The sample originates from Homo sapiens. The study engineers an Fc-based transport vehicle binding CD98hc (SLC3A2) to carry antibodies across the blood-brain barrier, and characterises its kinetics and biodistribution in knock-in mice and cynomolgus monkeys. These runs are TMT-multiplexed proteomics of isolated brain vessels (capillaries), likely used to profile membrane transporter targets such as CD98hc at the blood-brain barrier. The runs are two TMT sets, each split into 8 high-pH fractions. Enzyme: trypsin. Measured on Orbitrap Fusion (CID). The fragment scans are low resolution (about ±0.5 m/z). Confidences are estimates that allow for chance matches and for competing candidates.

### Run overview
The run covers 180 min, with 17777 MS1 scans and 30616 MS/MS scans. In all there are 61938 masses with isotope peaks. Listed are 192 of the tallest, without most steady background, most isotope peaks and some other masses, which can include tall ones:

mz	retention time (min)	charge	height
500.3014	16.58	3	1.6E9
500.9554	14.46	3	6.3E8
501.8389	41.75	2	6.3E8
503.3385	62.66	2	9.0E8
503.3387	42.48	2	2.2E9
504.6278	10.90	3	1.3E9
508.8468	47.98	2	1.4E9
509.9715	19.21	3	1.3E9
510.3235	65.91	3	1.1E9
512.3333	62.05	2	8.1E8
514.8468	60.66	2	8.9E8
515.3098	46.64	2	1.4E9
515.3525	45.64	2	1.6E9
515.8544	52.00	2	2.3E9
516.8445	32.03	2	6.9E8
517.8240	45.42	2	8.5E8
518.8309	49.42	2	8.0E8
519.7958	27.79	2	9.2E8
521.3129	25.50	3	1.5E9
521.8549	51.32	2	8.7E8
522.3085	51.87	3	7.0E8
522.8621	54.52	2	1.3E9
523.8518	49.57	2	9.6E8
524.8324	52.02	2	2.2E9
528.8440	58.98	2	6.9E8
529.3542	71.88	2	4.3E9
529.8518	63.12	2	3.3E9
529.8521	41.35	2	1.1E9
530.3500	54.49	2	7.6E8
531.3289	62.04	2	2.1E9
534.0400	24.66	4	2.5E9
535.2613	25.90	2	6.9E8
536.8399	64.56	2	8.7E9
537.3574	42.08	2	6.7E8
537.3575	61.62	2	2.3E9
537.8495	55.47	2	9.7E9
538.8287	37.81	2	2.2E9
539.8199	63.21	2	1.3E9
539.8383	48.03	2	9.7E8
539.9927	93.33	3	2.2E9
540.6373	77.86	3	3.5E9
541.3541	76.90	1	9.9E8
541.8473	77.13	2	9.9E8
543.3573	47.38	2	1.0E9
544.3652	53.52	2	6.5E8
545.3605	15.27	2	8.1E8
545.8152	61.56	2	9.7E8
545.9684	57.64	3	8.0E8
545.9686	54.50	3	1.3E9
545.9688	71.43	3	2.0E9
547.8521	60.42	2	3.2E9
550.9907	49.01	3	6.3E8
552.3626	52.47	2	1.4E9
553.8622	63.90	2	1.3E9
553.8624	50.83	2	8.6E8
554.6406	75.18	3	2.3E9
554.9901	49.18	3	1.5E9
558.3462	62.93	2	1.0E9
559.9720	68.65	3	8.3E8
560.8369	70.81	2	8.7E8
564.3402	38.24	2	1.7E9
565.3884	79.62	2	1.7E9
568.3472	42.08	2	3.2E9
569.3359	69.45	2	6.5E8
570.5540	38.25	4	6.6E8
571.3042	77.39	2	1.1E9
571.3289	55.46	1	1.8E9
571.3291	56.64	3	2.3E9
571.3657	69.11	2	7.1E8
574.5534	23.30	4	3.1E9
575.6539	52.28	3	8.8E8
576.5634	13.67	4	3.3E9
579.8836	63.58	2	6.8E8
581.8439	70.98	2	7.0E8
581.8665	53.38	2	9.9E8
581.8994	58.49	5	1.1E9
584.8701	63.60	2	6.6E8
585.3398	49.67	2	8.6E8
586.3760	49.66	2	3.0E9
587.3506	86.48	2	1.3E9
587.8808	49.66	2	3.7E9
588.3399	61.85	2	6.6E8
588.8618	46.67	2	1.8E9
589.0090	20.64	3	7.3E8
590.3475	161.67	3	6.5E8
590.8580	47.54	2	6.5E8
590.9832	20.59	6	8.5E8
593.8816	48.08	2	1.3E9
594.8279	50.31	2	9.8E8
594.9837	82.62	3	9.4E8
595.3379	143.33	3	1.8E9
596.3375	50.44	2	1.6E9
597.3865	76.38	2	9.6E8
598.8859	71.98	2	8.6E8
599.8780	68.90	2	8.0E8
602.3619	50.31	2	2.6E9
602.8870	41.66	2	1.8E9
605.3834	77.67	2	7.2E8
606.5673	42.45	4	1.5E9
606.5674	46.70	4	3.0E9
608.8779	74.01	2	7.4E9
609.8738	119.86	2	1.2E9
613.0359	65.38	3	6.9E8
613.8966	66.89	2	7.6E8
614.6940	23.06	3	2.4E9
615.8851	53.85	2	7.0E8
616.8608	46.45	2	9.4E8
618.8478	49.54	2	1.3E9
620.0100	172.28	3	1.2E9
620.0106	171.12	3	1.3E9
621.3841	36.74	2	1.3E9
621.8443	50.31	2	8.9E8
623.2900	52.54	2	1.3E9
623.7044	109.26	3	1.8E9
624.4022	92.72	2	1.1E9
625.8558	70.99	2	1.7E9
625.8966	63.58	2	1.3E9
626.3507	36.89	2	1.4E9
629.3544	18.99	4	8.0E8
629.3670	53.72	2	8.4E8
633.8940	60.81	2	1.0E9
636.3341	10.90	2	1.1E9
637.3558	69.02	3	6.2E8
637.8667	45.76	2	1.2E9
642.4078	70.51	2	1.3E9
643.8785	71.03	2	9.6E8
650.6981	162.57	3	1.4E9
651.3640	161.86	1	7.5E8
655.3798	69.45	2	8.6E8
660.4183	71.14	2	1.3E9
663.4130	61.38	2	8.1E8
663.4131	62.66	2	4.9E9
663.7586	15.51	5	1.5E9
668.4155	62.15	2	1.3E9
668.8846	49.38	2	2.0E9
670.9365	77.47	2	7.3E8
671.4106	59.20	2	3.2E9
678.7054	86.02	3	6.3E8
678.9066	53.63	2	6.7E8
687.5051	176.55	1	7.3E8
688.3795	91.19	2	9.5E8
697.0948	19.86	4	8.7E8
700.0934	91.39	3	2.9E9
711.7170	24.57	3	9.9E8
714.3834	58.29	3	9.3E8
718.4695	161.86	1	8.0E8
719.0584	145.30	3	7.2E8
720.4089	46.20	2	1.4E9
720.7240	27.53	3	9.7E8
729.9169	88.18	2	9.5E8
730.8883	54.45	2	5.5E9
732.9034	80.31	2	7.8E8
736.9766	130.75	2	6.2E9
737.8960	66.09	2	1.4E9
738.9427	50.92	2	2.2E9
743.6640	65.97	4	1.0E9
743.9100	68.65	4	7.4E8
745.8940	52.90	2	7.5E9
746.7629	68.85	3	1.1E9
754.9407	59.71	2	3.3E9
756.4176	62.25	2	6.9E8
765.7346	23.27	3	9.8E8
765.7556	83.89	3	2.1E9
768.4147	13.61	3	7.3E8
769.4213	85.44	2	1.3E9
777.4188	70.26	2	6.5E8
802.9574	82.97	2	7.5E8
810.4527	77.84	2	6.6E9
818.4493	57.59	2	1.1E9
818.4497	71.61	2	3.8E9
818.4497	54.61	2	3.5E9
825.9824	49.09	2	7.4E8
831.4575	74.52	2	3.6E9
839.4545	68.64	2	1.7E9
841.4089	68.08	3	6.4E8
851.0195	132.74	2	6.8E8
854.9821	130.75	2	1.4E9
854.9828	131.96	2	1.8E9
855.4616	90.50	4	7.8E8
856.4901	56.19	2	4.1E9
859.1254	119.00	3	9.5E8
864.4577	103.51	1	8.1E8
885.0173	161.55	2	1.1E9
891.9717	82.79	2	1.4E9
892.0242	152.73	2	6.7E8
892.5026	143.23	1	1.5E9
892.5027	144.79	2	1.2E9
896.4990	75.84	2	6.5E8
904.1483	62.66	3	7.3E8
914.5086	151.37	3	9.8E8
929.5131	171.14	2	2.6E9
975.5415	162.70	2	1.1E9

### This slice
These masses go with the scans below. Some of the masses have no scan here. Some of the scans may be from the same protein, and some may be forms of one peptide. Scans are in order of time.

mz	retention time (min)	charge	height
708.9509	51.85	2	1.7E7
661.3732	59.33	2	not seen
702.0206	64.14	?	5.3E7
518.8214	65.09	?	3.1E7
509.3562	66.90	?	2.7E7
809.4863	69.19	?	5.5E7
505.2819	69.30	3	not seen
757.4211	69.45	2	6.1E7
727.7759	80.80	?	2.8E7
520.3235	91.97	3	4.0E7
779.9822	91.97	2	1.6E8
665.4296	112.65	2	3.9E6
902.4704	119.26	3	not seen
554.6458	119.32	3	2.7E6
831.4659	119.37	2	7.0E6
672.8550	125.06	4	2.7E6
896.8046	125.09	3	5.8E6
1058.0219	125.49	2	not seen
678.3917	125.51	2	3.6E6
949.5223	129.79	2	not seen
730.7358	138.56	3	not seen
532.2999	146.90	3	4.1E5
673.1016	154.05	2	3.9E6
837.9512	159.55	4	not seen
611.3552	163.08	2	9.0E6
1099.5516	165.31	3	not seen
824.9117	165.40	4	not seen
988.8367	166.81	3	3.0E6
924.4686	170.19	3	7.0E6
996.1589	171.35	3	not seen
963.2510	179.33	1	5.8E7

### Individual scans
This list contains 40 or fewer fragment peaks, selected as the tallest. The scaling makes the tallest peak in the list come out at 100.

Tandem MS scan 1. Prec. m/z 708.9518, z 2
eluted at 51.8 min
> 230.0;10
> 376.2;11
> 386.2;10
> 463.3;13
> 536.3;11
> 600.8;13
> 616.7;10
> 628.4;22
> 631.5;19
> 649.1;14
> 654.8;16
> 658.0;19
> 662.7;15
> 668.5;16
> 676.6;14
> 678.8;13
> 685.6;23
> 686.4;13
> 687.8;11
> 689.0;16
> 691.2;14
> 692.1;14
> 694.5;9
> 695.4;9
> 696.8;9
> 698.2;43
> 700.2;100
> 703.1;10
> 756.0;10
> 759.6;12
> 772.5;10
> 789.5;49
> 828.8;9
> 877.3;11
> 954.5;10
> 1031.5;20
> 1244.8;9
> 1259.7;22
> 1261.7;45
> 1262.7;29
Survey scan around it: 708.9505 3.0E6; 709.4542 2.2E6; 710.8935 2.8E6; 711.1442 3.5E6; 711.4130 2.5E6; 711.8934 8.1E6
Top candidate: [TMT6plex]-RLENIVSK[TMT6plex] - probable
Protein: Nostrin (NOSTRIN, Q8IVI9)
Marked peaks:
- 376.2: y1
- 463.3: y2
- 789.5: y5
- 1031.5: y7
- 386.2: b1
- 628.4: b3
- 954.5: b6
- 772.5: y5-NH3
- 700.2: parent-H2O++

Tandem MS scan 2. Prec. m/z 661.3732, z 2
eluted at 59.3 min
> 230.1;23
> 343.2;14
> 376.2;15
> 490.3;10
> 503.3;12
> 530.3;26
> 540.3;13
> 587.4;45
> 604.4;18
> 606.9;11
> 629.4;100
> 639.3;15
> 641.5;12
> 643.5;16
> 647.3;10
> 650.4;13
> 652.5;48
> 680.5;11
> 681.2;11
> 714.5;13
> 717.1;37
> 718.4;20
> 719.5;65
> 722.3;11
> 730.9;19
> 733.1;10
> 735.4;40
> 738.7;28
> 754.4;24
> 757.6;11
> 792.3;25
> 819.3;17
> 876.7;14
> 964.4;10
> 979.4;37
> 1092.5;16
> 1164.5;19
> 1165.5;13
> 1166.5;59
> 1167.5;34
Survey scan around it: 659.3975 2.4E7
Top candidate: [TMT6plex]-LC[Carbamidomethyl]TMGPGK[TMT6plex] - confident
Protein: cGMP-dependent protein kinase 1 (PRKG1, Q13976)
Marked peaks:
- 376.2: y1
- 530.3: y3
- 587.4: y4
- 718.4: y5
- 819.3: y6
- 979.4: y7
- 490.3: y7++
- 343.2: b1
- 503.3: b2
- 604.4: b3
- 735.4: b4
- 792.3: b5
- 652.5: parent-H2O++

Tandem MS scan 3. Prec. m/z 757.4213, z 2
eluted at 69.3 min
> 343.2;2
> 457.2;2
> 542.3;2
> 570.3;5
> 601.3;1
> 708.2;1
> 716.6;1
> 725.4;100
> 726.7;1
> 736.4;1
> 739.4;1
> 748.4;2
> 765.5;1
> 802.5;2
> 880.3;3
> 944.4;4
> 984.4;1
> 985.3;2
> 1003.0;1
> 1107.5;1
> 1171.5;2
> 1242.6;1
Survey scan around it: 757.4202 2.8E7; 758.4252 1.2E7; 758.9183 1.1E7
Top candidate: [TMT6plex]-LNIPM[Oxidation]SQVNPR - probable
Protein: Sodium/potassium-transporting ATPase subunit alpha-2 (ATP1A2, P50993)
Marked peaks:
- 944.4: y8
- 343.2: b1
- 457.2: b2
- 570.3: b3
- 1242.6: b9
- 542.3: a3
- 748.4: parent-H2O++

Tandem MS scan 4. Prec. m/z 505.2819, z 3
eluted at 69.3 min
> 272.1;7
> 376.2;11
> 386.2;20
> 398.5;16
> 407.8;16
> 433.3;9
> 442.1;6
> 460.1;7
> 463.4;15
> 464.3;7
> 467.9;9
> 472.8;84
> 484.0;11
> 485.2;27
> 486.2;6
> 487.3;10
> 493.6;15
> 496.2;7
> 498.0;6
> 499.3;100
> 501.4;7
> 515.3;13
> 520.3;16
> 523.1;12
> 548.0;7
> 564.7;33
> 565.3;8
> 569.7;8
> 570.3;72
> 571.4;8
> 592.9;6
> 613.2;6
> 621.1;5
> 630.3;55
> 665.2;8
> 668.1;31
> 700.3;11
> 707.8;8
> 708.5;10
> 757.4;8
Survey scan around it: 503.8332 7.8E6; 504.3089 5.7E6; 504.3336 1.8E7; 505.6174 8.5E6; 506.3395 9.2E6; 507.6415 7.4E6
Top candidate: [TMT6plex]-LNIPM[Oxidation]SQVNPR - confident
Protein: Sodium/potassium-transporting ATPase subunit alpha-2 (ATP1A2, P50993)
Marked peaks:
- 272.1: y2
- 386.2: y3
- 485.2: y4
- 613.2: y5
- 700.3: y6
- 472.8: y8++
- 570.3: b3
- 407.8: b5++
- 515.3: b7++
- 564.7: b8++
- 520.3: y9-H2O++
- 499.3: parent-H2O+++
- 486.2: y4 isotope
- 571.4: b3 isotope

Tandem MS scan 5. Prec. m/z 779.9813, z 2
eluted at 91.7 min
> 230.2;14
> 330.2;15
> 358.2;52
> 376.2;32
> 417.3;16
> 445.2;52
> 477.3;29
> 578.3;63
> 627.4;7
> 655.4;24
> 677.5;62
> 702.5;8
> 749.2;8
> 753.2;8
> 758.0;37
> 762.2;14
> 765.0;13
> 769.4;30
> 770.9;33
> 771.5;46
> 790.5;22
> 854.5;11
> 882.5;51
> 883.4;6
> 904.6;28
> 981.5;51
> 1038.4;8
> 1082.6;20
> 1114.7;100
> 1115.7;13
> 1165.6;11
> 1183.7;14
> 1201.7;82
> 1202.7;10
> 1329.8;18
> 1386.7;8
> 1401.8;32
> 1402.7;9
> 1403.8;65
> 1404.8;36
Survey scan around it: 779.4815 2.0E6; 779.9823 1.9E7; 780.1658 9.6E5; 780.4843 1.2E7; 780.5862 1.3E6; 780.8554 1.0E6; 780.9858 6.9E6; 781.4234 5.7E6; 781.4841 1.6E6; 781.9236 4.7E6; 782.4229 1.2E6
Top candidate: [TMT6plex]-QSPINIVTTK[TMT6plex] - confident
Protein: Carbonic anhydrase 4 (CA4, P22748)
Marked peaks:
- 376.2: y1
- 477.3: y2
- 578.3: y3
- 677.5: y4
- 790.5: y5
- 904.6: y6
- 1114.7: y8
- 1201.7: y9
- 358.2: b1
- 445.2: b2
- 655.4: b4
- 769.4: b5
- 882.5: b6
- 981.5: b7
- 1082.6: b8
- 1183.7: b9
- 1165.6: b9-H2O
- 330.2: a1
- 417.3: a2
- 627.4: a4
- 770.9: parent-H2O++
- 883.4: b6 isotope
- 1115.7: y8 isotope
- 1202.7: y9 isotope

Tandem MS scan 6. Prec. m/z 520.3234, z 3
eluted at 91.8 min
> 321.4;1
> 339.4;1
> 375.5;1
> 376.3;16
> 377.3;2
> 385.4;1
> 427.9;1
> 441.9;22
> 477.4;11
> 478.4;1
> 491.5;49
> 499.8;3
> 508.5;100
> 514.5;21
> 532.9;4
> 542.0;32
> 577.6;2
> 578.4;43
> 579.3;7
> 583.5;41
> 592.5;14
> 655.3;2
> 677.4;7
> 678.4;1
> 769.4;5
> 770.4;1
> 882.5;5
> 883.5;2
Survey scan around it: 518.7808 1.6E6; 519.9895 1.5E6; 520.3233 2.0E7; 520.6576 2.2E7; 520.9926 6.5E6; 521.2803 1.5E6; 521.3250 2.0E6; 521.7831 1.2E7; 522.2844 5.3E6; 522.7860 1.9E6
The same neutral mass as scan 5, at another charge and at about the same time. The peaks in common include scan 5's b5, b6, y1, y2, y3 and y4.
Top candidate: [TMT6plex]-QSPINIVTTK[TMT6plex] - confident
Protein: Carbonic anhydrase 4 (CA4, P22748)
Marked peaks:
- 376.3: y1
- 477.4: y2
- 578.4: y3
- 677.4: y4
- 769.4: b5
- 882.5: b6
- 441.9: b6++
- 491.5: b7++
- 542.0: b8++
- 532.9: b8-H2O++
- 583.5: b9-H2O++
- 592.5: b9++ or y9-H2O++
- 377.3: y1 isotope
- 478.4: y2 isotope
- 579.3: y3 isotope
- 678.4: y4 isotope
- 770.4: b5 isotope
- 883.5: b6 isotope

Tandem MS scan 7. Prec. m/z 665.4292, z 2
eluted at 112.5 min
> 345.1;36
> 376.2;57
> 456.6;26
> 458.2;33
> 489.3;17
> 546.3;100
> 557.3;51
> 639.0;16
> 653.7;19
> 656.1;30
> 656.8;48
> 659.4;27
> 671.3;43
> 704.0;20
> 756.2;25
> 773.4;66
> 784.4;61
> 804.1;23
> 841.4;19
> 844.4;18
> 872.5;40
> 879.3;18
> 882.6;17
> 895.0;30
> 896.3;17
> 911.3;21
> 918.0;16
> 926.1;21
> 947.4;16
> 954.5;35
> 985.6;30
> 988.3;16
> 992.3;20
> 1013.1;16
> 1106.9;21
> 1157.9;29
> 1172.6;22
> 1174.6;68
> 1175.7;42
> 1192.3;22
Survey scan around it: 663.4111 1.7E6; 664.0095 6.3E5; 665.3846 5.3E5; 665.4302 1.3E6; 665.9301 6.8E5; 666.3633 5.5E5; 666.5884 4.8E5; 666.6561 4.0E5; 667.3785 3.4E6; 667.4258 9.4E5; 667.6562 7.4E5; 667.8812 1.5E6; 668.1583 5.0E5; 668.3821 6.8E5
Top candidate: [TMT6plex]-DLVNIGLK[TMT6plex] - confident
Protein: Transmembrane protein 43 (TMEM43, Q9BTV4)
Marked peaks:
- 376.2: y1
- 489.3: y2
- 546.3: y3
- 659.4: y4
- 773.4: y5
- 872.5: y6
- 985.6: y7
- 345.1: b1
- 458.2: b2
- 557.3: b3
- 671.3: b4
- 784.4: b5
- 841.4: b6
- 954.5: b7
- 656.1: parent-H2O++

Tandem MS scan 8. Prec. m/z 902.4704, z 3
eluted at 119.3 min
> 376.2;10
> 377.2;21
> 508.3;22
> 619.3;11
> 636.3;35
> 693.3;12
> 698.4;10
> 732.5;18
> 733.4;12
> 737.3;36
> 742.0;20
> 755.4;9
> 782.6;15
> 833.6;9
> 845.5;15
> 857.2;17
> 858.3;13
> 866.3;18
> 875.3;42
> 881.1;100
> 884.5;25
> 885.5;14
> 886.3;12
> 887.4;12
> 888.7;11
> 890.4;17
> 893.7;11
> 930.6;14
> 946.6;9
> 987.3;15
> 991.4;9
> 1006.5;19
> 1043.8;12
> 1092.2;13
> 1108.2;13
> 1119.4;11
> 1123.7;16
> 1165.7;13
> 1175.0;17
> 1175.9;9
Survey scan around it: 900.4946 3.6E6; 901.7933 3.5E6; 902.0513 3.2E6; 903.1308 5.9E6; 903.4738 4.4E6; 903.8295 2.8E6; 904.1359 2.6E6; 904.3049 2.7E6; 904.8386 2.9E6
Top candidate: [TMT6plex]-QTWTVQNNGHSVMM[Oxidation]LLENK[TMT6plex] at M+1 - likely or [TMT6plex]-QTWTVQNNGHSVM[Oxidation]MLLENK[TMT6plex] at M+1 - unlikely
The doubt is over which residue is modified.
Protein: Carbonic anhydrase 4 (CA4, P22748)
Marked peaks, taking the likeliest candidate:
- 376.2: y1
- 619.3: y3
- 732.5: y4
- 698.4: b10++
- 742.0: b11++
- 857.2: b13++
- 987.3: b15++
- 1043.8: b16++
- 1108.2: b17++
- 782.6: b12-H2O++
- 845.5: y5 or b5
- 930.6: b14++ or y14++
- 1123.7: y7 or y17++

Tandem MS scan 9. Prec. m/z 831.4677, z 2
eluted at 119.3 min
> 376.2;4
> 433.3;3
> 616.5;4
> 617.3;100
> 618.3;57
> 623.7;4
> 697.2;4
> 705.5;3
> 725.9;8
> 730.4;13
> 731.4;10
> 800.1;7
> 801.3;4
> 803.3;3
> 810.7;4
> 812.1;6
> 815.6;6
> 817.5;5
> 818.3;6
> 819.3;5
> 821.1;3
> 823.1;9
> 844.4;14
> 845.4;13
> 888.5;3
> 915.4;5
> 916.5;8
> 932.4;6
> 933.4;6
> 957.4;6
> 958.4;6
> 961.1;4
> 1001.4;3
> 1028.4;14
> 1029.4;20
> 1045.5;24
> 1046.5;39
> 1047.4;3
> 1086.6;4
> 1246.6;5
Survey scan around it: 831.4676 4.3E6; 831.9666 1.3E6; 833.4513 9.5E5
Top candidate: VLGFC[Carbamidomethyl]QLNLPSGK[TMT6plex] - confident
Protein: Sodium/potassium-transporting ATPase subunit alpha-2 (ATP1A2, P50993)
Marked peaks:
- 376.2: y1
- 433.3: y2
- 617.3: y4
- 730.4: y5
- 844.4: y6
- 957.4: y7
- 818.3: b7
- 932.4: b8
- 1045.5: b9
- 801.3: b7-NH3
- 915.4: b8-NH3
- 1028.4: b9-NH3

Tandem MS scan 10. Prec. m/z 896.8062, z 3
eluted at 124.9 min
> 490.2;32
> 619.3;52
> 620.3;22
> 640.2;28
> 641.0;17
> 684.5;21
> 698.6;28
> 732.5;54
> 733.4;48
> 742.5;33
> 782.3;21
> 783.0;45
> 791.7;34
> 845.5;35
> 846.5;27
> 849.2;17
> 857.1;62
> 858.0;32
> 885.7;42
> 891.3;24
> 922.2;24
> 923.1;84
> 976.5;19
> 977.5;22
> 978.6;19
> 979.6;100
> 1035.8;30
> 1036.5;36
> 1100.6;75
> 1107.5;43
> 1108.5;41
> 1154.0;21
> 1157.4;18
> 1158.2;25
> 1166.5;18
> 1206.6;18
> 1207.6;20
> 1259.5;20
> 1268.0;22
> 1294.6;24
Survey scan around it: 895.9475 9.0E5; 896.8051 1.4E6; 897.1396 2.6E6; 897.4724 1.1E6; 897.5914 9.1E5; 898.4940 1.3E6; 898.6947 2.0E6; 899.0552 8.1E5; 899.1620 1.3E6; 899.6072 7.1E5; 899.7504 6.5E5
Top candidate: [TMT6plex]-QTWTVQNNGHSVMMLLENK[TMT6plex] - confident
Protein: Carbonic anhydrase 4 (CA4, P22748)
Marked peaks:
- 490.2: y2
- 619.3: y3
- 732.5: y4
- 976.5: y6
- 1107.5: y7
- 1206.6: y8
- 1166.5: y18++
- 698.6: b10++
- 791.7: b12++
- 857.1: b13++
- 1035.8: b16++
- 782.3: b12-H2O++
- 845.5: y5 or b5
- 1157.4: b18++ or y18-H2O++
- 620.3: y3 isotope

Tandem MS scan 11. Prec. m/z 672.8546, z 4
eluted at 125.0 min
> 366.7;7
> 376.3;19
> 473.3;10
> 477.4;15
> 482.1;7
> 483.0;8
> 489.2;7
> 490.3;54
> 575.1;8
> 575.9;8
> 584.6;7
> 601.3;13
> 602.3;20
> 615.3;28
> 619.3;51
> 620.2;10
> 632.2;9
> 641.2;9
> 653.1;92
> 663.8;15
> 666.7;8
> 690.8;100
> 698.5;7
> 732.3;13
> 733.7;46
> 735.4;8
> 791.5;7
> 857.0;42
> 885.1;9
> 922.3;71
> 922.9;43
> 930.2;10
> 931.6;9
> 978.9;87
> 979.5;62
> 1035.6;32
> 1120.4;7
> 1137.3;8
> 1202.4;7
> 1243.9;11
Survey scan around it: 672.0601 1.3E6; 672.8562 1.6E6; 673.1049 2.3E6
The same neutral mass as scan 10, at another charge and at about the same time. The peaks in common include scan 10's b10++, b12++, b13++, b16++, y2, y3 and y4.
Top candidate: [TMT6plex]-QTWTVQNNGHSVMMLLENK[TMT6plex] - confident
Protein: Carbonic anhydrase 4 (CA4, P22748)
Marked peaks:
- 376.3: y1
- 490.3: y2
- 619.3: y3
- 732.3: y4
- 366.7: y4++
- 615.3: y14+++
- 698.5: b10++
- 791.5: b12++
- 857.0: b13++
- 978.9: b15++
- 1035.6: b16++
- 473.3: y2-NH3
- 602.3: y3-NH3
- 735.4: y11-H2O++
- 601.3: y3-H2O or b8++
- 922.3: y14++ or b14++
- 620.2: y3 isotope

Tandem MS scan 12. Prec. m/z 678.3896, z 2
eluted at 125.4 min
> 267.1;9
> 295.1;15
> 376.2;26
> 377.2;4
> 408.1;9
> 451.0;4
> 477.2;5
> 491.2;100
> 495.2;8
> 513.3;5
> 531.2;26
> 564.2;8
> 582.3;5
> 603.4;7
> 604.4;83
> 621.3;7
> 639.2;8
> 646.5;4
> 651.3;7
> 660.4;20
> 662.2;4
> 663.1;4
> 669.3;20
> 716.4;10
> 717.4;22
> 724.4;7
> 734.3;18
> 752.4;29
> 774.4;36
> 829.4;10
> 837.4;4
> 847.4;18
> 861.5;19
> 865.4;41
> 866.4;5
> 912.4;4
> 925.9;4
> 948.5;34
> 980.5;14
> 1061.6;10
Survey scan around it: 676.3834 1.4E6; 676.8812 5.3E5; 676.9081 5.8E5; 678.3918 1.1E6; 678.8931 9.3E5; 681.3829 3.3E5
Top candidate: FFLSSGLIDK[TMT6plex] - confident
Protein: Transmembrane protein 43 (TMEM43, Q9BTV4)
Marked peaks:
- 376.2: y1
- 491.2: y2
- 604.4: y3
- 717.4: y4
- 774.4: y5
- 861.5: y6
- 948.5: y7
- 1061.6: y8
- 531.2: y8++
- 295.1: b2
- 408.1: b3
- 495.2: b4
- 582.3: b5
- 639.2: b6
- 752.4: b7
- 865.4: b8
- 980.5: b9
- 477.2: b4-H2O
- 564.2: b5-H2O
- 621.3: b6-H2O
- 734.3: b7-H2O
- 847.4: b8-H2O
- 267.1: a2
- 724.4: a7
- 837.4: a8
- 669.3: parent-H2O++
- 377.2: y1 isotope
- 866.4: b8 isotope

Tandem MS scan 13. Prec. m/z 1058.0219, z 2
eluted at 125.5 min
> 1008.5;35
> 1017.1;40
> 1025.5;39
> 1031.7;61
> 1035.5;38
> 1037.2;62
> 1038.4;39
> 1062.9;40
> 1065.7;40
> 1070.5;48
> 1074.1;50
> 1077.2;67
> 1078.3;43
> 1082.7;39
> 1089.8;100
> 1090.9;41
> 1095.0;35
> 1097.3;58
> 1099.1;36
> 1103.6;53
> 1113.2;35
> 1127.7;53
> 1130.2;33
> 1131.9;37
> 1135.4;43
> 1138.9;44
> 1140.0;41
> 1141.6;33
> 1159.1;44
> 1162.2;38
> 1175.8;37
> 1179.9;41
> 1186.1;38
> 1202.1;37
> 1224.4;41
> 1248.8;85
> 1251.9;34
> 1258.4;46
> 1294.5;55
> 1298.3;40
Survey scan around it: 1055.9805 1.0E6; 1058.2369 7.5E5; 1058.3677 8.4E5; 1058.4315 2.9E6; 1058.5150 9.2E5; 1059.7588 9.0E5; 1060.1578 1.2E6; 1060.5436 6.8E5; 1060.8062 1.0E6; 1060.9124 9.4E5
Top candidate: [TMT6plex]-SC[Carbamidomethyl]VSSAWAWASEGMK[TMT6plex] - possible
Protein: Nostrin (NOSTRIN, Q8IVI9), if the peptide is right
Marked peaks:
- 1037.2: y7
- 1294.5: y9

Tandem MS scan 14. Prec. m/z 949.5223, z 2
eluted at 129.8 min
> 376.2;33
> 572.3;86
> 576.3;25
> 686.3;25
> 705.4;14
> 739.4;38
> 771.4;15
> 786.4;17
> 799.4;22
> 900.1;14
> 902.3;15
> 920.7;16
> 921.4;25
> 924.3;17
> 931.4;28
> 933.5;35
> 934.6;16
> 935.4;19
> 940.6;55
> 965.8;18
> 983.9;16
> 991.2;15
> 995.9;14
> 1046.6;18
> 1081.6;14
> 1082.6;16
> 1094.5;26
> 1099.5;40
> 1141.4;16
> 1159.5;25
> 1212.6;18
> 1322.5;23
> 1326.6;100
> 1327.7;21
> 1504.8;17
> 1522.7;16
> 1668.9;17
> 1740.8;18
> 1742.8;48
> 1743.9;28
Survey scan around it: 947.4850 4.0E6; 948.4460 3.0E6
Top candidate: [TMT6plex]-GGLDNIC[Carbamidomethyl]SIYSLK[TMT6plex] - confident
Protein: Guanine nucleotide-binding protein G(I)/G(S)/G(T) subunit beta-2 (GNB2, P62879)
Marked peaks:
- 376.2: y1
- 576.3: y3
- 739.4: y4
- 1099.5: y7
- 1212.6: y8
- 1326.6: y9
- 572.3: b4
- 686.3: b5
- 799.4: b6
- 1046.6: b8
- 1159.5: b9
- 1322.5: b10
- 1522.7: b12
- 921.4: y6-H2O
- 1082.6: y7-NH3
- 1504.8: b12-H2O
- 771.4: a6
- 940.6: parent-H2O++
- 1327.7: y9 isotope

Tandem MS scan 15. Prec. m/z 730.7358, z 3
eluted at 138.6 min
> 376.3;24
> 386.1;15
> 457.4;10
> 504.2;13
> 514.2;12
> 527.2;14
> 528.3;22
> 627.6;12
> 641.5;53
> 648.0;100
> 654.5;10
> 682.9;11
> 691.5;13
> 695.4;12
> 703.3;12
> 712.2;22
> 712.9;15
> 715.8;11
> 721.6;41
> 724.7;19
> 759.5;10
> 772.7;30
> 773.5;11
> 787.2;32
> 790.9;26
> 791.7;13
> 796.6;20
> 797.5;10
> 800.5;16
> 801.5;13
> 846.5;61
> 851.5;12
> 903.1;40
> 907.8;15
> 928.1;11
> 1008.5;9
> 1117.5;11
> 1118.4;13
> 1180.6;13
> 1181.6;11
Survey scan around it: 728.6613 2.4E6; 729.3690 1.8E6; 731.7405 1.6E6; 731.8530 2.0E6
Top candidate: TFHIFYQLLSGAGEHLK[TMT6plex] - confident
Protein: Myosin-10 (MYH10, P35580)
Marked peaks:
- 376.3: y1
- 514.2: y8++
- 627.6: y10++
- 691.5: y11++
- 846.5: y13++
- 903.1: y14++
- 648.0: y15+++
- 386.1: b3
- 654.5: b11++
- 851.5: b15++
- 724.7: parent-H2O+++

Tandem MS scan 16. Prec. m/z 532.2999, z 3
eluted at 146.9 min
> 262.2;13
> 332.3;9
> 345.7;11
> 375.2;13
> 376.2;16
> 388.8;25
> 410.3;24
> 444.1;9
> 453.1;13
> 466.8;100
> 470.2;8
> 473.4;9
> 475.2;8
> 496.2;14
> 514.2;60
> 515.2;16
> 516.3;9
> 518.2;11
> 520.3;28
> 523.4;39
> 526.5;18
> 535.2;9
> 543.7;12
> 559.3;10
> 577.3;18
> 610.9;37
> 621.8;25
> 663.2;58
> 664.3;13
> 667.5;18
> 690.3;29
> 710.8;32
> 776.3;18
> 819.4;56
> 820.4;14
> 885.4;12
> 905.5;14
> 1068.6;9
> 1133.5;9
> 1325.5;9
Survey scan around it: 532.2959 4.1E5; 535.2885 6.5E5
Top candidate: [TMT6plex]-SFLIEIQC[Carbamidomethyl]ISR - confident
Protein: Caveolin-1 (CAV1, Q03135)
Marked peaks:
- 262.2: y2
- 375.2: y3
- 535.2: y4
- 663.2: y5
- 332.3: y5++
- 776.3: y6
- 388.8: y6++
- 905.5: y7
- 453.1: y7++
- 577.3: b3
- 690.3: b4
- 345.7: b4++
- 819.4: b5
- 410.3: b5++
- 466.8: b6++
- 610.9: b8++
- 667.5: b9++
- 710.8: b10++
- 518.2: y4-NH3
- 559.3: b3-H2O
- 526.5: parent-H2O+++
- 664.3: y5 isotope
- 820.4: b5 isotope

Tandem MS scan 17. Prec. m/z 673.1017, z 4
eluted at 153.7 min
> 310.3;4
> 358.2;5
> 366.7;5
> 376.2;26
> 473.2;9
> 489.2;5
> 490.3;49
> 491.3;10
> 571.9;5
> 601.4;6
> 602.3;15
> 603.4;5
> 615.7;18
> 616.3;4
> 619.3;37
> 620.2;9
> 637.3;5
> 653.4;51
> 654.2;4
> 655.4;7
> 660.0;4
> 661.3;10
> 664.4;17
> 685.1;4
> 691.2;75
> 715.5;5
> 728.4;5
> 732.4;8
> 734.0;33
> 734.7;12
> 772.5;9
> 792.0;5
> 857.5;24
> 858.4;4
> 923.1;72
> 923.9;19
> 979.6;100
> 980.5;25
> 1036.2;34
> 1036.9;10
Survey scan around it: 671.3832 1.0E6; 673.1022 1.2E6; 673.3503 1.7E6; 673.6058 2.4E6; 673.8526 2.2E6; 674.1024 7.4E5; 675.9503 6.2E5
Against scan 10, this peptide measures about 0.98 Da heavier. Shared peaks include that scan's b12++, b13++, b16++, y2, y3 and y4.
Top candidate: [TMT6plex]-QTWTVQNN[Deamidated]GHSVMMLLENK[TMT6plex] - possible or [TMT6plex]-QTWTVQ[Deamidated]NNGHSVMMLLENK[TMT6plex] - unlikely or [TMT6plex]-Q[Deamidated]TWTVQNNGHSVMMLLENK[TMT6plex] - unlikely or [TMT6plex]-QTWTVQN[Deamidated]NGHSVMMLLENK[TMT6plex] - unlikely
The doubt is over which residue is modified.
Protein: Carbonic anhydrase 4 (CA4, P22748)
Marked peaks, taking the likeliest candidate:
- 376.2: y1
- 490.3: y2
- 619.3: y3
- 310.3: y3++
- 732.4: y4
- 366.7: y4++
- 615.7: y14+++
- 792.0: b12++
- 857.5: b13++
- 979.6: b15++
- 1036.2: b16++
- 473.2: y2-NH3
- 601.4: y3-H2O
- 602.3: y3-NH3
- 715.5: y4-NH3
- 728.4: b4-H2O
- 923.1: y14++ or b14++
- 491.3: y2 isotope
- 603.4: y3-NH3 isotope
- 620.2: y3 isotope

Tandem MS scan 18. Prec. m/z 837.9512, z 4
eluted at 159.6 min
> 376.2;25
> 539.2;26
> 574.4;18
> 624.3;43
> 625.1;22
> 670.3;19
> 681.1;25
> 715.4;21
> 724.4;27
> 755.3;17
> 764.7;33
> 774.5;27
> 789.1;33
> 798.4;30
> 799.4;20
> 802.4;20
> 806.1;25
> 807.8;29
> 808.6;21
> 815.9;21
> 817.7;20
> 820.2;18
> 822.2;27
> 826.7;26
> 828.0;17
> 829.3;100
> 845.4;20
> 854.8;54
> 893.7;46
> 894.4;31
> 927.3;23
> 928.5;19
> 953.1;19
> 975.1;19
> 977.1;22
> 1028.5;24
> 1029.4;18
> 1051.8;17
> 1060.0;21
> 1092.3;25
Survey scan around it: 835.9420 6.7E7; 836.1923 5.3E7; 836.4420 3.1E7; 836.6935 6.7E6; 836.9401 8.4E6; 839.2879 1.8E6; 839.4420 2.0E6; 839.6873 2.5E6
Top candidate: [TMT6plex]-K[TMT6plex]PVEGYDISFLITNFHTEQ[Deamidated]MYK[TMT6plex] - likely or [TMT6plex]-K[TMT6plex]PVEGYDISFLITN[Deamidated]FHTEQMYK[TMT6plex] - unlikely or [TMT6plex]-K[TMT6plex]PVEGYDISFLITNFHTEQMYK[TMT6plex] at M+1 - unlikely
Protein: Actin-related protein 2/3 complex subunit 4 (ARPC4, P59998)
Marked peaks, taking the likeliest candidate:
- 376.2: y1
- 539.2: y2
- 670.3: y3
- 1051.8: y15++
- 624.3: b7++
- 681.1: b8++
- 724.4: b9++
- 798.4: b10++
- 854.8: b11++
- 1092.3: b15++

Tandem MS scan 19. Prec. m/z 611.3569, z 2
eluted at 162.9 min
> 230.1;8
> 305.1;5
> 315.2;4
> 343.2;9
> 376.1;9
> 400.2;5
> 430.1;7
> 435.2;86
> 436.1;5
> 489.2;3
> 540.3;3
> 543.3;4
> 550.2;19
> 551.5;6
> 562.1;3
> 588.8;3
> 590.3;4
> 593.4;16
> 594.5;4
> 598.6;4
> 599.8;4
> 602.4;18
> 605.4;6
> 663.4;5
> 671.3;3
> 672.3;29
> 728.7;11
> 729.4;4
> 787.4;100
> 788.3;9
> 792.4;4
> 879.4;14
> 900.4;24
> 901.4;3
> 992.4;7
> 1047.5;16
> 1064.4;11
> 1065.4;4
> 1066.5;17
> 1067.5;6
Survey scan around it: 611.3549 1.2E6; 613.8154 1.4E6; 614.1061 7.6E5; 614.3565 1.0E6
Top candidate: [TMT6plex]-LSLEDLFR - confident
Protein: Inactive dipeptidyl peptidase 10 (DPP10, Q8N608)
Marked peaks:
- 435.2: y3
- 550.2: y4
- 792.4: y6
- 879.4: y7
- 343.2: b1
- 430.1: b2
- 543.3: b3
- 672.3: b4
- 787.4: b5
- 900.4: b6
- 1047.5: b7
- 305.1: y2-NH3
- 315.2: a1
- 602.4: parent-H2O++
- 436.1: y3 isotope
- 788.3: b5 isotope
- 901.4: b6 isotope

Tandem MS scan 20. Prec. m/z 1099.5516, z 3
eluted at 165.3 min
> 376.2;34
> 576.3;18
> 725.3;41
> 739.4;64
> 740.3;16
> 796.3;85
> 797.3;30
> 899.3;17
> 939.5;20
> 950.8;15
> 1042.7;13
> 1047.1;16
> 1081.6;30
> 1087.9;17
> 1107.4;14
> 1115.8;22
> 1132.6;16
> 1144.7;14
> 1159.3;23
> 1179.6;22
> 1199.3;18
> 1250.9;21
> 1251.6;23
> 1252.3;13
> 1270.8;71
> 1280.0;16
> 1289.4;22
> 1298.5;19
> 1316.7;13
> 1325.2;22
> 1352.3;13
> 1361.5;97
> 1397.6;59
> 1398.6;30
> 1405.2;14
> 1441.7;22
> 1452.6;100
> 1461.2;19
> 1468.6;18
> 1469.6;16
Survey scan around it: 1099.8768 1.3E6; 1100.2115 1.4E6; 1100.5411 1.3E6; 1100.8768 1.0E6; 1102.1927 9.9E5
Relative to scan 14, this peptide measures about 1398.60 Da heavier. Shared peaks include scan 14's y1, y3 and y4.
Top candidate: [TMT6plex]-TC[Carbamidomethyl]AYAPSGNFVAC[Carbamidomethyl]GGLDNIC[Carbamidomethyl]SIYSLK[TMT6plex] - probable
Protein: Guanine nucleotide-binding protein G(I)/G(S)/G(T) subunit beta-2 (GNB2, P62879)
Marked peaks:
- 376.2: y1
- 576.3: y3
- 739.4: y4
- 939.5: y6
- 1441.7: y10
- 950.8: y15++
- 1159.3: y19++
- 1251.6: y21++
- 725.3: b4
- 796.3: b5
- 1298.5: b10
- 1397.6: b11
- 1468.6: b12
- 1179.6: b20++
- 1280.0: b22++
- 1361.5: b23++
- 1461.2: b25++
- 1270.8: b22-H2O++
- 1352.3: b23-H2O++
- 1452.6: b25-H2O++
- 740.3: y4 isotope
- 797.3: b5 isotope
- 1398.6: b11 isotope
- 1469.6: b12 isotope

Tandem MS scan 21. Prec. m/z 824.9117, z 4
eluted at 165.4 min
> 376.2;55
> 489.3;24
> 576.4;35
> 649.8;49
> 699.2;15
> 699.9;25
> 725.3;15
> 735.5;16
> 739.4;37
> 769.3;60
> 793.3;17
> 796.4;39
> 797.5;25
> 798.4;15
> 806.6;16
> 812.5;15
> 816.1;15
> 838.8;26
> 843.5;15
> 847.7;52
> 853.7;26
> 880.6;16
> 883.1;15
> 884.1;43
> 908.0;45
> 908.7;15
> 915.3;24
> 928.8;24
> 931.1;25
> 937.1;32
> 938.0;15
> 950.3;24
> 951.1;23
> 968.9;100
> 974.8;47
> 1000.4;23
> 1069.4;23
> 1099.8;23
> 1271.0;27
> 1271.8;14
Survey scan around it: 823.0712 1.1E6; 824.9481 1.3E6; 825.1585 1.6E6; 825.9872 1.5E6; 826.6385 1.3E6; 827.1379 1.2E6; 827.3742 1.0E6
The same neutral mass as scan 20, in a different charge state and at about the same time. Recurring here: that scan's b4, b5, y1, y3, y4 and y15++.
Top candidate: [TMT6plex]-TC[Carbamidomethyl]AYAPSGNFVAC[Carbamidomethyl]GGLDNIC[Carbamidomethyl]SIYSLK[TMT6plex] - probable
Protein: Guanine nucleotide-binding protein G(I)/G(S)/G(T) subunit beta-2 (GNB2, P62879)
Marked peaks:
- 376.2: y1
- 489.3: y2
- 576.4: y3
- 739.4: y4
- 915.3: y14++
- 950.3: y15++
- 1000.4: y16++
- 725.3: b4
- 796.4: b5
- 649.8: b10++
- 843.5: b14++
- 928.8: b16++
- 1099.8: b19++
- 797.5: b5 isotope

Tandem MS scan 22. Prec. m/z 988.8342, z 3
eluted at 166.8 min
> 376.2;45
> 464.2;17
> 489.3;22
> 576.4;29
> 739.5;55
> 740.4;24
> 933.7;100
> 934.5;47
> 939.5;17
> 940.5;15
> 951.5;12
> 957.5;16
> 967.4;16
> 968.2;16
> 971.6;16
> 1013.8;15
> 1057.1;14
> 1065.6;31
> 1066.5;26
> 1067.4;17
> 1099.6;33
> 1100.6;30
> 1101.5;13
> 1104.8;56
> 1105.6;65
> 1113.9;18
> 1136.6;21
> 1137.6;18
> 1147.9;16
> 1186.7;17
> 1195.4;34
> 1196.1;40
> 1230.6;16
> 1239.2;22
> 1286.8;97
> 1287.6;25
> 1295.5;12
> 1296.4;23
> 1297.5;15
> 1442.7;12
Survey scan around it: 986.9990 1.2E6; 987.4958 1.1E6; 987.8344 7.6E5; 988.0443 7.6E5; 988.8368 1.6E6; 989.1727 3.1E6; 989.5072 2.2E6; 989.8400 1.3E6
Relative to scan 21, this peptide measures about 332.14 Da lighter. Shared peaks include that scan's y1, y2, y3 and y4. Shifted by that mass, divided by the ion's charge: scan 21's b5 to 464.2 (b2 here), b19++ to 933.7 (b16++ here).
Top candidate: [TMT6plex]-YAPSGNFVAC[Carbamidomethyl]GGLDNIC[Carbamidomethyl]SIYSLK[TMT6plex] - confident
Protein: Guanine nucleotide-binding protein G(I)/G(S)/G(T) subunit beta-2 (GNB2, P62879)
Marked peaks:
- 376.2: y1
- 489.3: y2
- 576.4: y3
- 739.5: y4
- 939.5: y6
- 1099.6: y7
- 1286.8: y22++
- 464.2: b2
- 1065.6: b8
- 1136.6: b9
- 933.7: b16++
- 1013.8: b17++
- 1057.1: b18++
- 1113.9: b19++
- 1195.4: b20++
- 1295.5: b22++
- 1104.8: b19-H2O++
- 740.4: y4 isotope
- 1066.5: b8 isotope
- 1137.6: b9 isotope

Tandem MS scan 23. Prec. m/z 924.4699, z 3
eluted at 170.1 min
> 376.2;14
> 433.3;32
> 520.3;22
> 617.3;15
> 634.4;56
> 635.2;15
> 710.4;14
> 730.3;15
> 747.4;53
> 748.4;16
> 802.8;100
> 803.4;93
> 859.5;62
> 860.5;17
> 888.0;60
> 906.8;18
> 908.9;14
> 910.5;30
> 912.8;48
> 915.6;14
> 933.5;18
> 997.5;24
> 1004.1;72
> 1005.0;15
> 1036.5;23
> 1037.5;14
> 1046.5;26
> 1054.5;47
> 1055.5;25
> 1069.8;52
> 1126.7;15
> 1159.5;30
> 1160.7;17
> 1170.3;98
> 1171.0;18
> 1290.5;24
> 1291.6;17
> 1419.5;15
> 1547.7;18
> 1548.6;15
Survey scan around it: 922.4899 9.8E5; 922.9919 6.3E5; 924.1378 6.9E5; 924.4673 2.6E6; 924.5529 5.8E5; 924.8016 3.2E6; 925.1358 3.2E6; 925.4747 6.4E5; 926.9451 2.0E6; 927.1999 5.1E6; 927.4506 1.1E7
Top candidate: [TMT6plex]-EQVC[Carbamidomethyl]NWLMEQGLGSYLNSGK[TMT6plex] - confident
Protein: Liprin-beta-1 (PPFIBP1, Q86W92)
Marked peaks:
- 376.2: y1
- 433.3: y2
- 520.3: y3
- 634.4: y4
- 747.4: y5
- 910.5: y6
- 997.5: y7
- 1054.5: y8
- 1046.5: b6
- 1159.5: b7
- 1290.5: b8
- 1419.5: b9
- 710.4: b9++
- 1547.7: b10
- 802.8: b11++
- 859.5: b12++
- 888.0: b13++
- 1069.8: b16++
- 1126.7: b17++
- 1170.3: b18++
- 617.3: y4-NH3
- 730.3: y5-NH3
- 1036.5: y8-H2O
- 1004.1: b15-H2O++
- 635.2: y4 isotope
- 748.4: y5 isotope
- 1055.5: y8 isotope
- 1160.7: b7 isotope
- 1291.6: b8 isotope
- 1548.6: b10 isotope

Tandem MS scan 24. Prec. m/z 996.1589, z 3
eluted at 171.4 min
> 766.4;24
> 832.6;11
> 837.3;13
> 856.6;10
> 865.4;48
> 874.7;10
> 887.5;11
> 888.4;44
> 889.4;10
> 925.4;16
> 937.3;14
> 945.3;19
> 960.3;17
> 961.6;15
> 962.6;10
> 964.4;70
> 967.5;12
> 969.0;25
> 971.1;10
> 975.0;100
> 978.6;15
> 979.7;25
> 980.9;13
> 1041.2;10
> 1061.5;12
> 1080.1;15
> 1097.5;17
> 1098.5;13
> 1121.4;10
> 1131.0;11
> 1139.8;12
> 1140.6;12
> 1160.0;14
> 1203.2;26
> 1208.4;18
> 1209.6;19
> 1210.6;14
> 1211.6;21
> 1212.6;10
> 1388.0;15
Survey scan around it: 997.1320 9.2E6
Top candidate: [TMT6plex]-ADQELLM[Oxidation]YSHDNIIC[Carbamidomethyl]GITSVAFSR at M+1 - unlikely or [TMT6plex]-ADQELLM[Oxidation]YSHDN[Deamidated]IIC[Carbamidomethyl]GITSVAFSR - unlikely
Protein: Guanine nucleotide-binding protein G(I)/G(S)/G(T) subunit beta-2 (GNB2, P62879), if the peptide is right
Marked peaks, taking the likeliest candidate:
- 937.3: y9
- 1097.5: y10
- 1209.6: b8
- 888.4: b13++
- 945.3: b14++
- 1098.5: y10 isotope

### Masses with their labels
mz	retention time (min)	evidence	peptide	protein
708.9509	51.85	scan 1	[TMT6plex]-RLENIVSK[TMT6plex]	NOSTRIN
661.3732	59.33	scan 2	[TMT6plex]-LC[Carbamidomethyl]TMGPGK[TMT6plex]	PRKG1
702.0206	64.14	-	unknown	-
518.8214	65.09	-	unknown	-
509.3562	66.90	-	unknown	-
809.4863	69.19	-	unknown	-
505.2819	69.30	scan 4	[TMT6plex]-LNIPM[Oxidation]SQVNPR	ATP1A2
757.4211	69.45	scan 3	[TMT6plex]-LNIPM[Oxidation]SQVNPR	ATP1A2
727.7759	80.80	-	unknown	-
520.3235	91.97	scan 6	[TMT6plex]-QSPINIVTTK[TMT6plex]	CA4
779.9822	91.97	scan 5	[TMT6plex]-QSPINIVTTK[TMT6plex]	CA4
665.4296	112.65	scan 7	[TMT6plex]-DLVNIGLK[TMT6plex]	TMEM43
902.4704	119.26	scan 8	[TMT6plex]-QTWTVQNNGHSVMM[Oxidation]LLENK[TMT6plex] at M+1 (site uncertain)	CA4
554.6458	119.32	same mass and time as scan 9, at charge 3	VLGFC[Carbamidomethyl]QLNLPSGK[TMT6plex]	ATP1A2
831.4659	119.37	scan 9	VLGFC[Carbamidomethyl]QLNLPSGK[TMT6plex]	ATP1A2
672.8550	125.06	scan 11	[TMT6plex]-QTWTVQNNGHSVMMLLENK[TMT6plex]	CA4
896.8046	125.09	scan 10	[TMT6plex]-QTWTVQNNGHSVMMLLENK[TMT6plex]	CA4
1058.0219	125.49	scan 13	[TMT6plex]-SC[Carbamidomethyl]VSSAWAWASEGMK[TMT6plex] (uncertain)	NOSTRIN, if the peptide is right
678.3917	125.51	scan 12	FFLSSGLIDK[TMT6plex]	TMEM43
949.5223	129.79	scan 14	[TMT6plex]-GGLDNIC[Carbamidomethyl]SIYSLK[TMT6plex]	GNB2
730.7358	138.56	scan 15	TFHIFYQLLSGAGEHLK[TMT6plex]	MYH10
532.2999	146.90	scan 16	[TMT6plex]-SFLIEIQC[Carbamidomethyl]ISR	CAV1
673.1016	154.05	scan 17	[TMT6plex]-QTWTVQNN[Deamidated]GHSVMMLLENK[TMT6plex] (site uncertain)	CA4
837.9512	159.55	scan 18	[TMT6plex]-K[TMT6plex]PVEGYDISFLITNFHTEQ[Deamidated]MYK[TMT6plex] (modification uncertain)	ARPC4
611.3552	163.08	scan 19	[TMT6plex]-LSLEDLFR	DPP10
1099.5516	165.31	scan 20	[TMT6plex]-TC[Carbamidomethyl]AYAPSGNFVAC[Carbamidomethyl]GGLDNIC[Carbamidomethyl]SIYSLK[TMT6plex]	GNB2
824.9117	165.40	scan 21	[TMT6plex]-TC[Carbamidomethyl]AYAPSGNFVAC[Carbamidomethyl]GGLDNIC[Carbamidomethyl]SIYSLK[TMT6plex]	GNB2
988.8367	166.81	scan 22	[TMT6plex]-YAPSGNFVAC[Carbamidomethyl]GGLDNIC[Carbamidomethyl]SIYSLK[TMT6plex]	GNB2
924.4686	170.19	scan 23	[TMT6plex]-EQVC[Carbamidomethyl]NWLMEQGLGSYLNSGK[TMT6plex]	PPFIBP1
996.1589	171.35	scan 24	[TMT6plex]-ADQELLM[Oxidation]YSHDNIIC[Carbamidomethyl]GITSVAFSR at M+1 (only a guess)	GNB2, if the peptide is right
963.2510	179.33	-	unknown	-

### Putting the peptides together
- Scans 3, 4 and 9: 2 peptides of Sodium/potassium-transporting ATPase subunit alpha-2 (ATP1A2, P50993). These scans cover residues 549-561 and 645-655 of its 1020 residues.
- Scans 5, 6, 8, 10, 11 and 17: 2 peptides of Carbonic anhydrase 4 (CA4, P22748). These scans cover residues 51-60 and 79-97 of its 312 residues.
- Scans 7 and 12: 2 peptides of Transmembrane protein 43 (TMEM43, Q9BTV4). These scans cover residues 190-199 and 342-349 of its 400 residues.
- Scans 14, 20, 21 and 22: 3 peptides of Guanine nucleotide-binding protein G(I)/G(S)/G(T) subunit beta-2 (GNB2, P62879). These scans cover residues 102-127 of its 340 residues. Scan 24 may belong here too.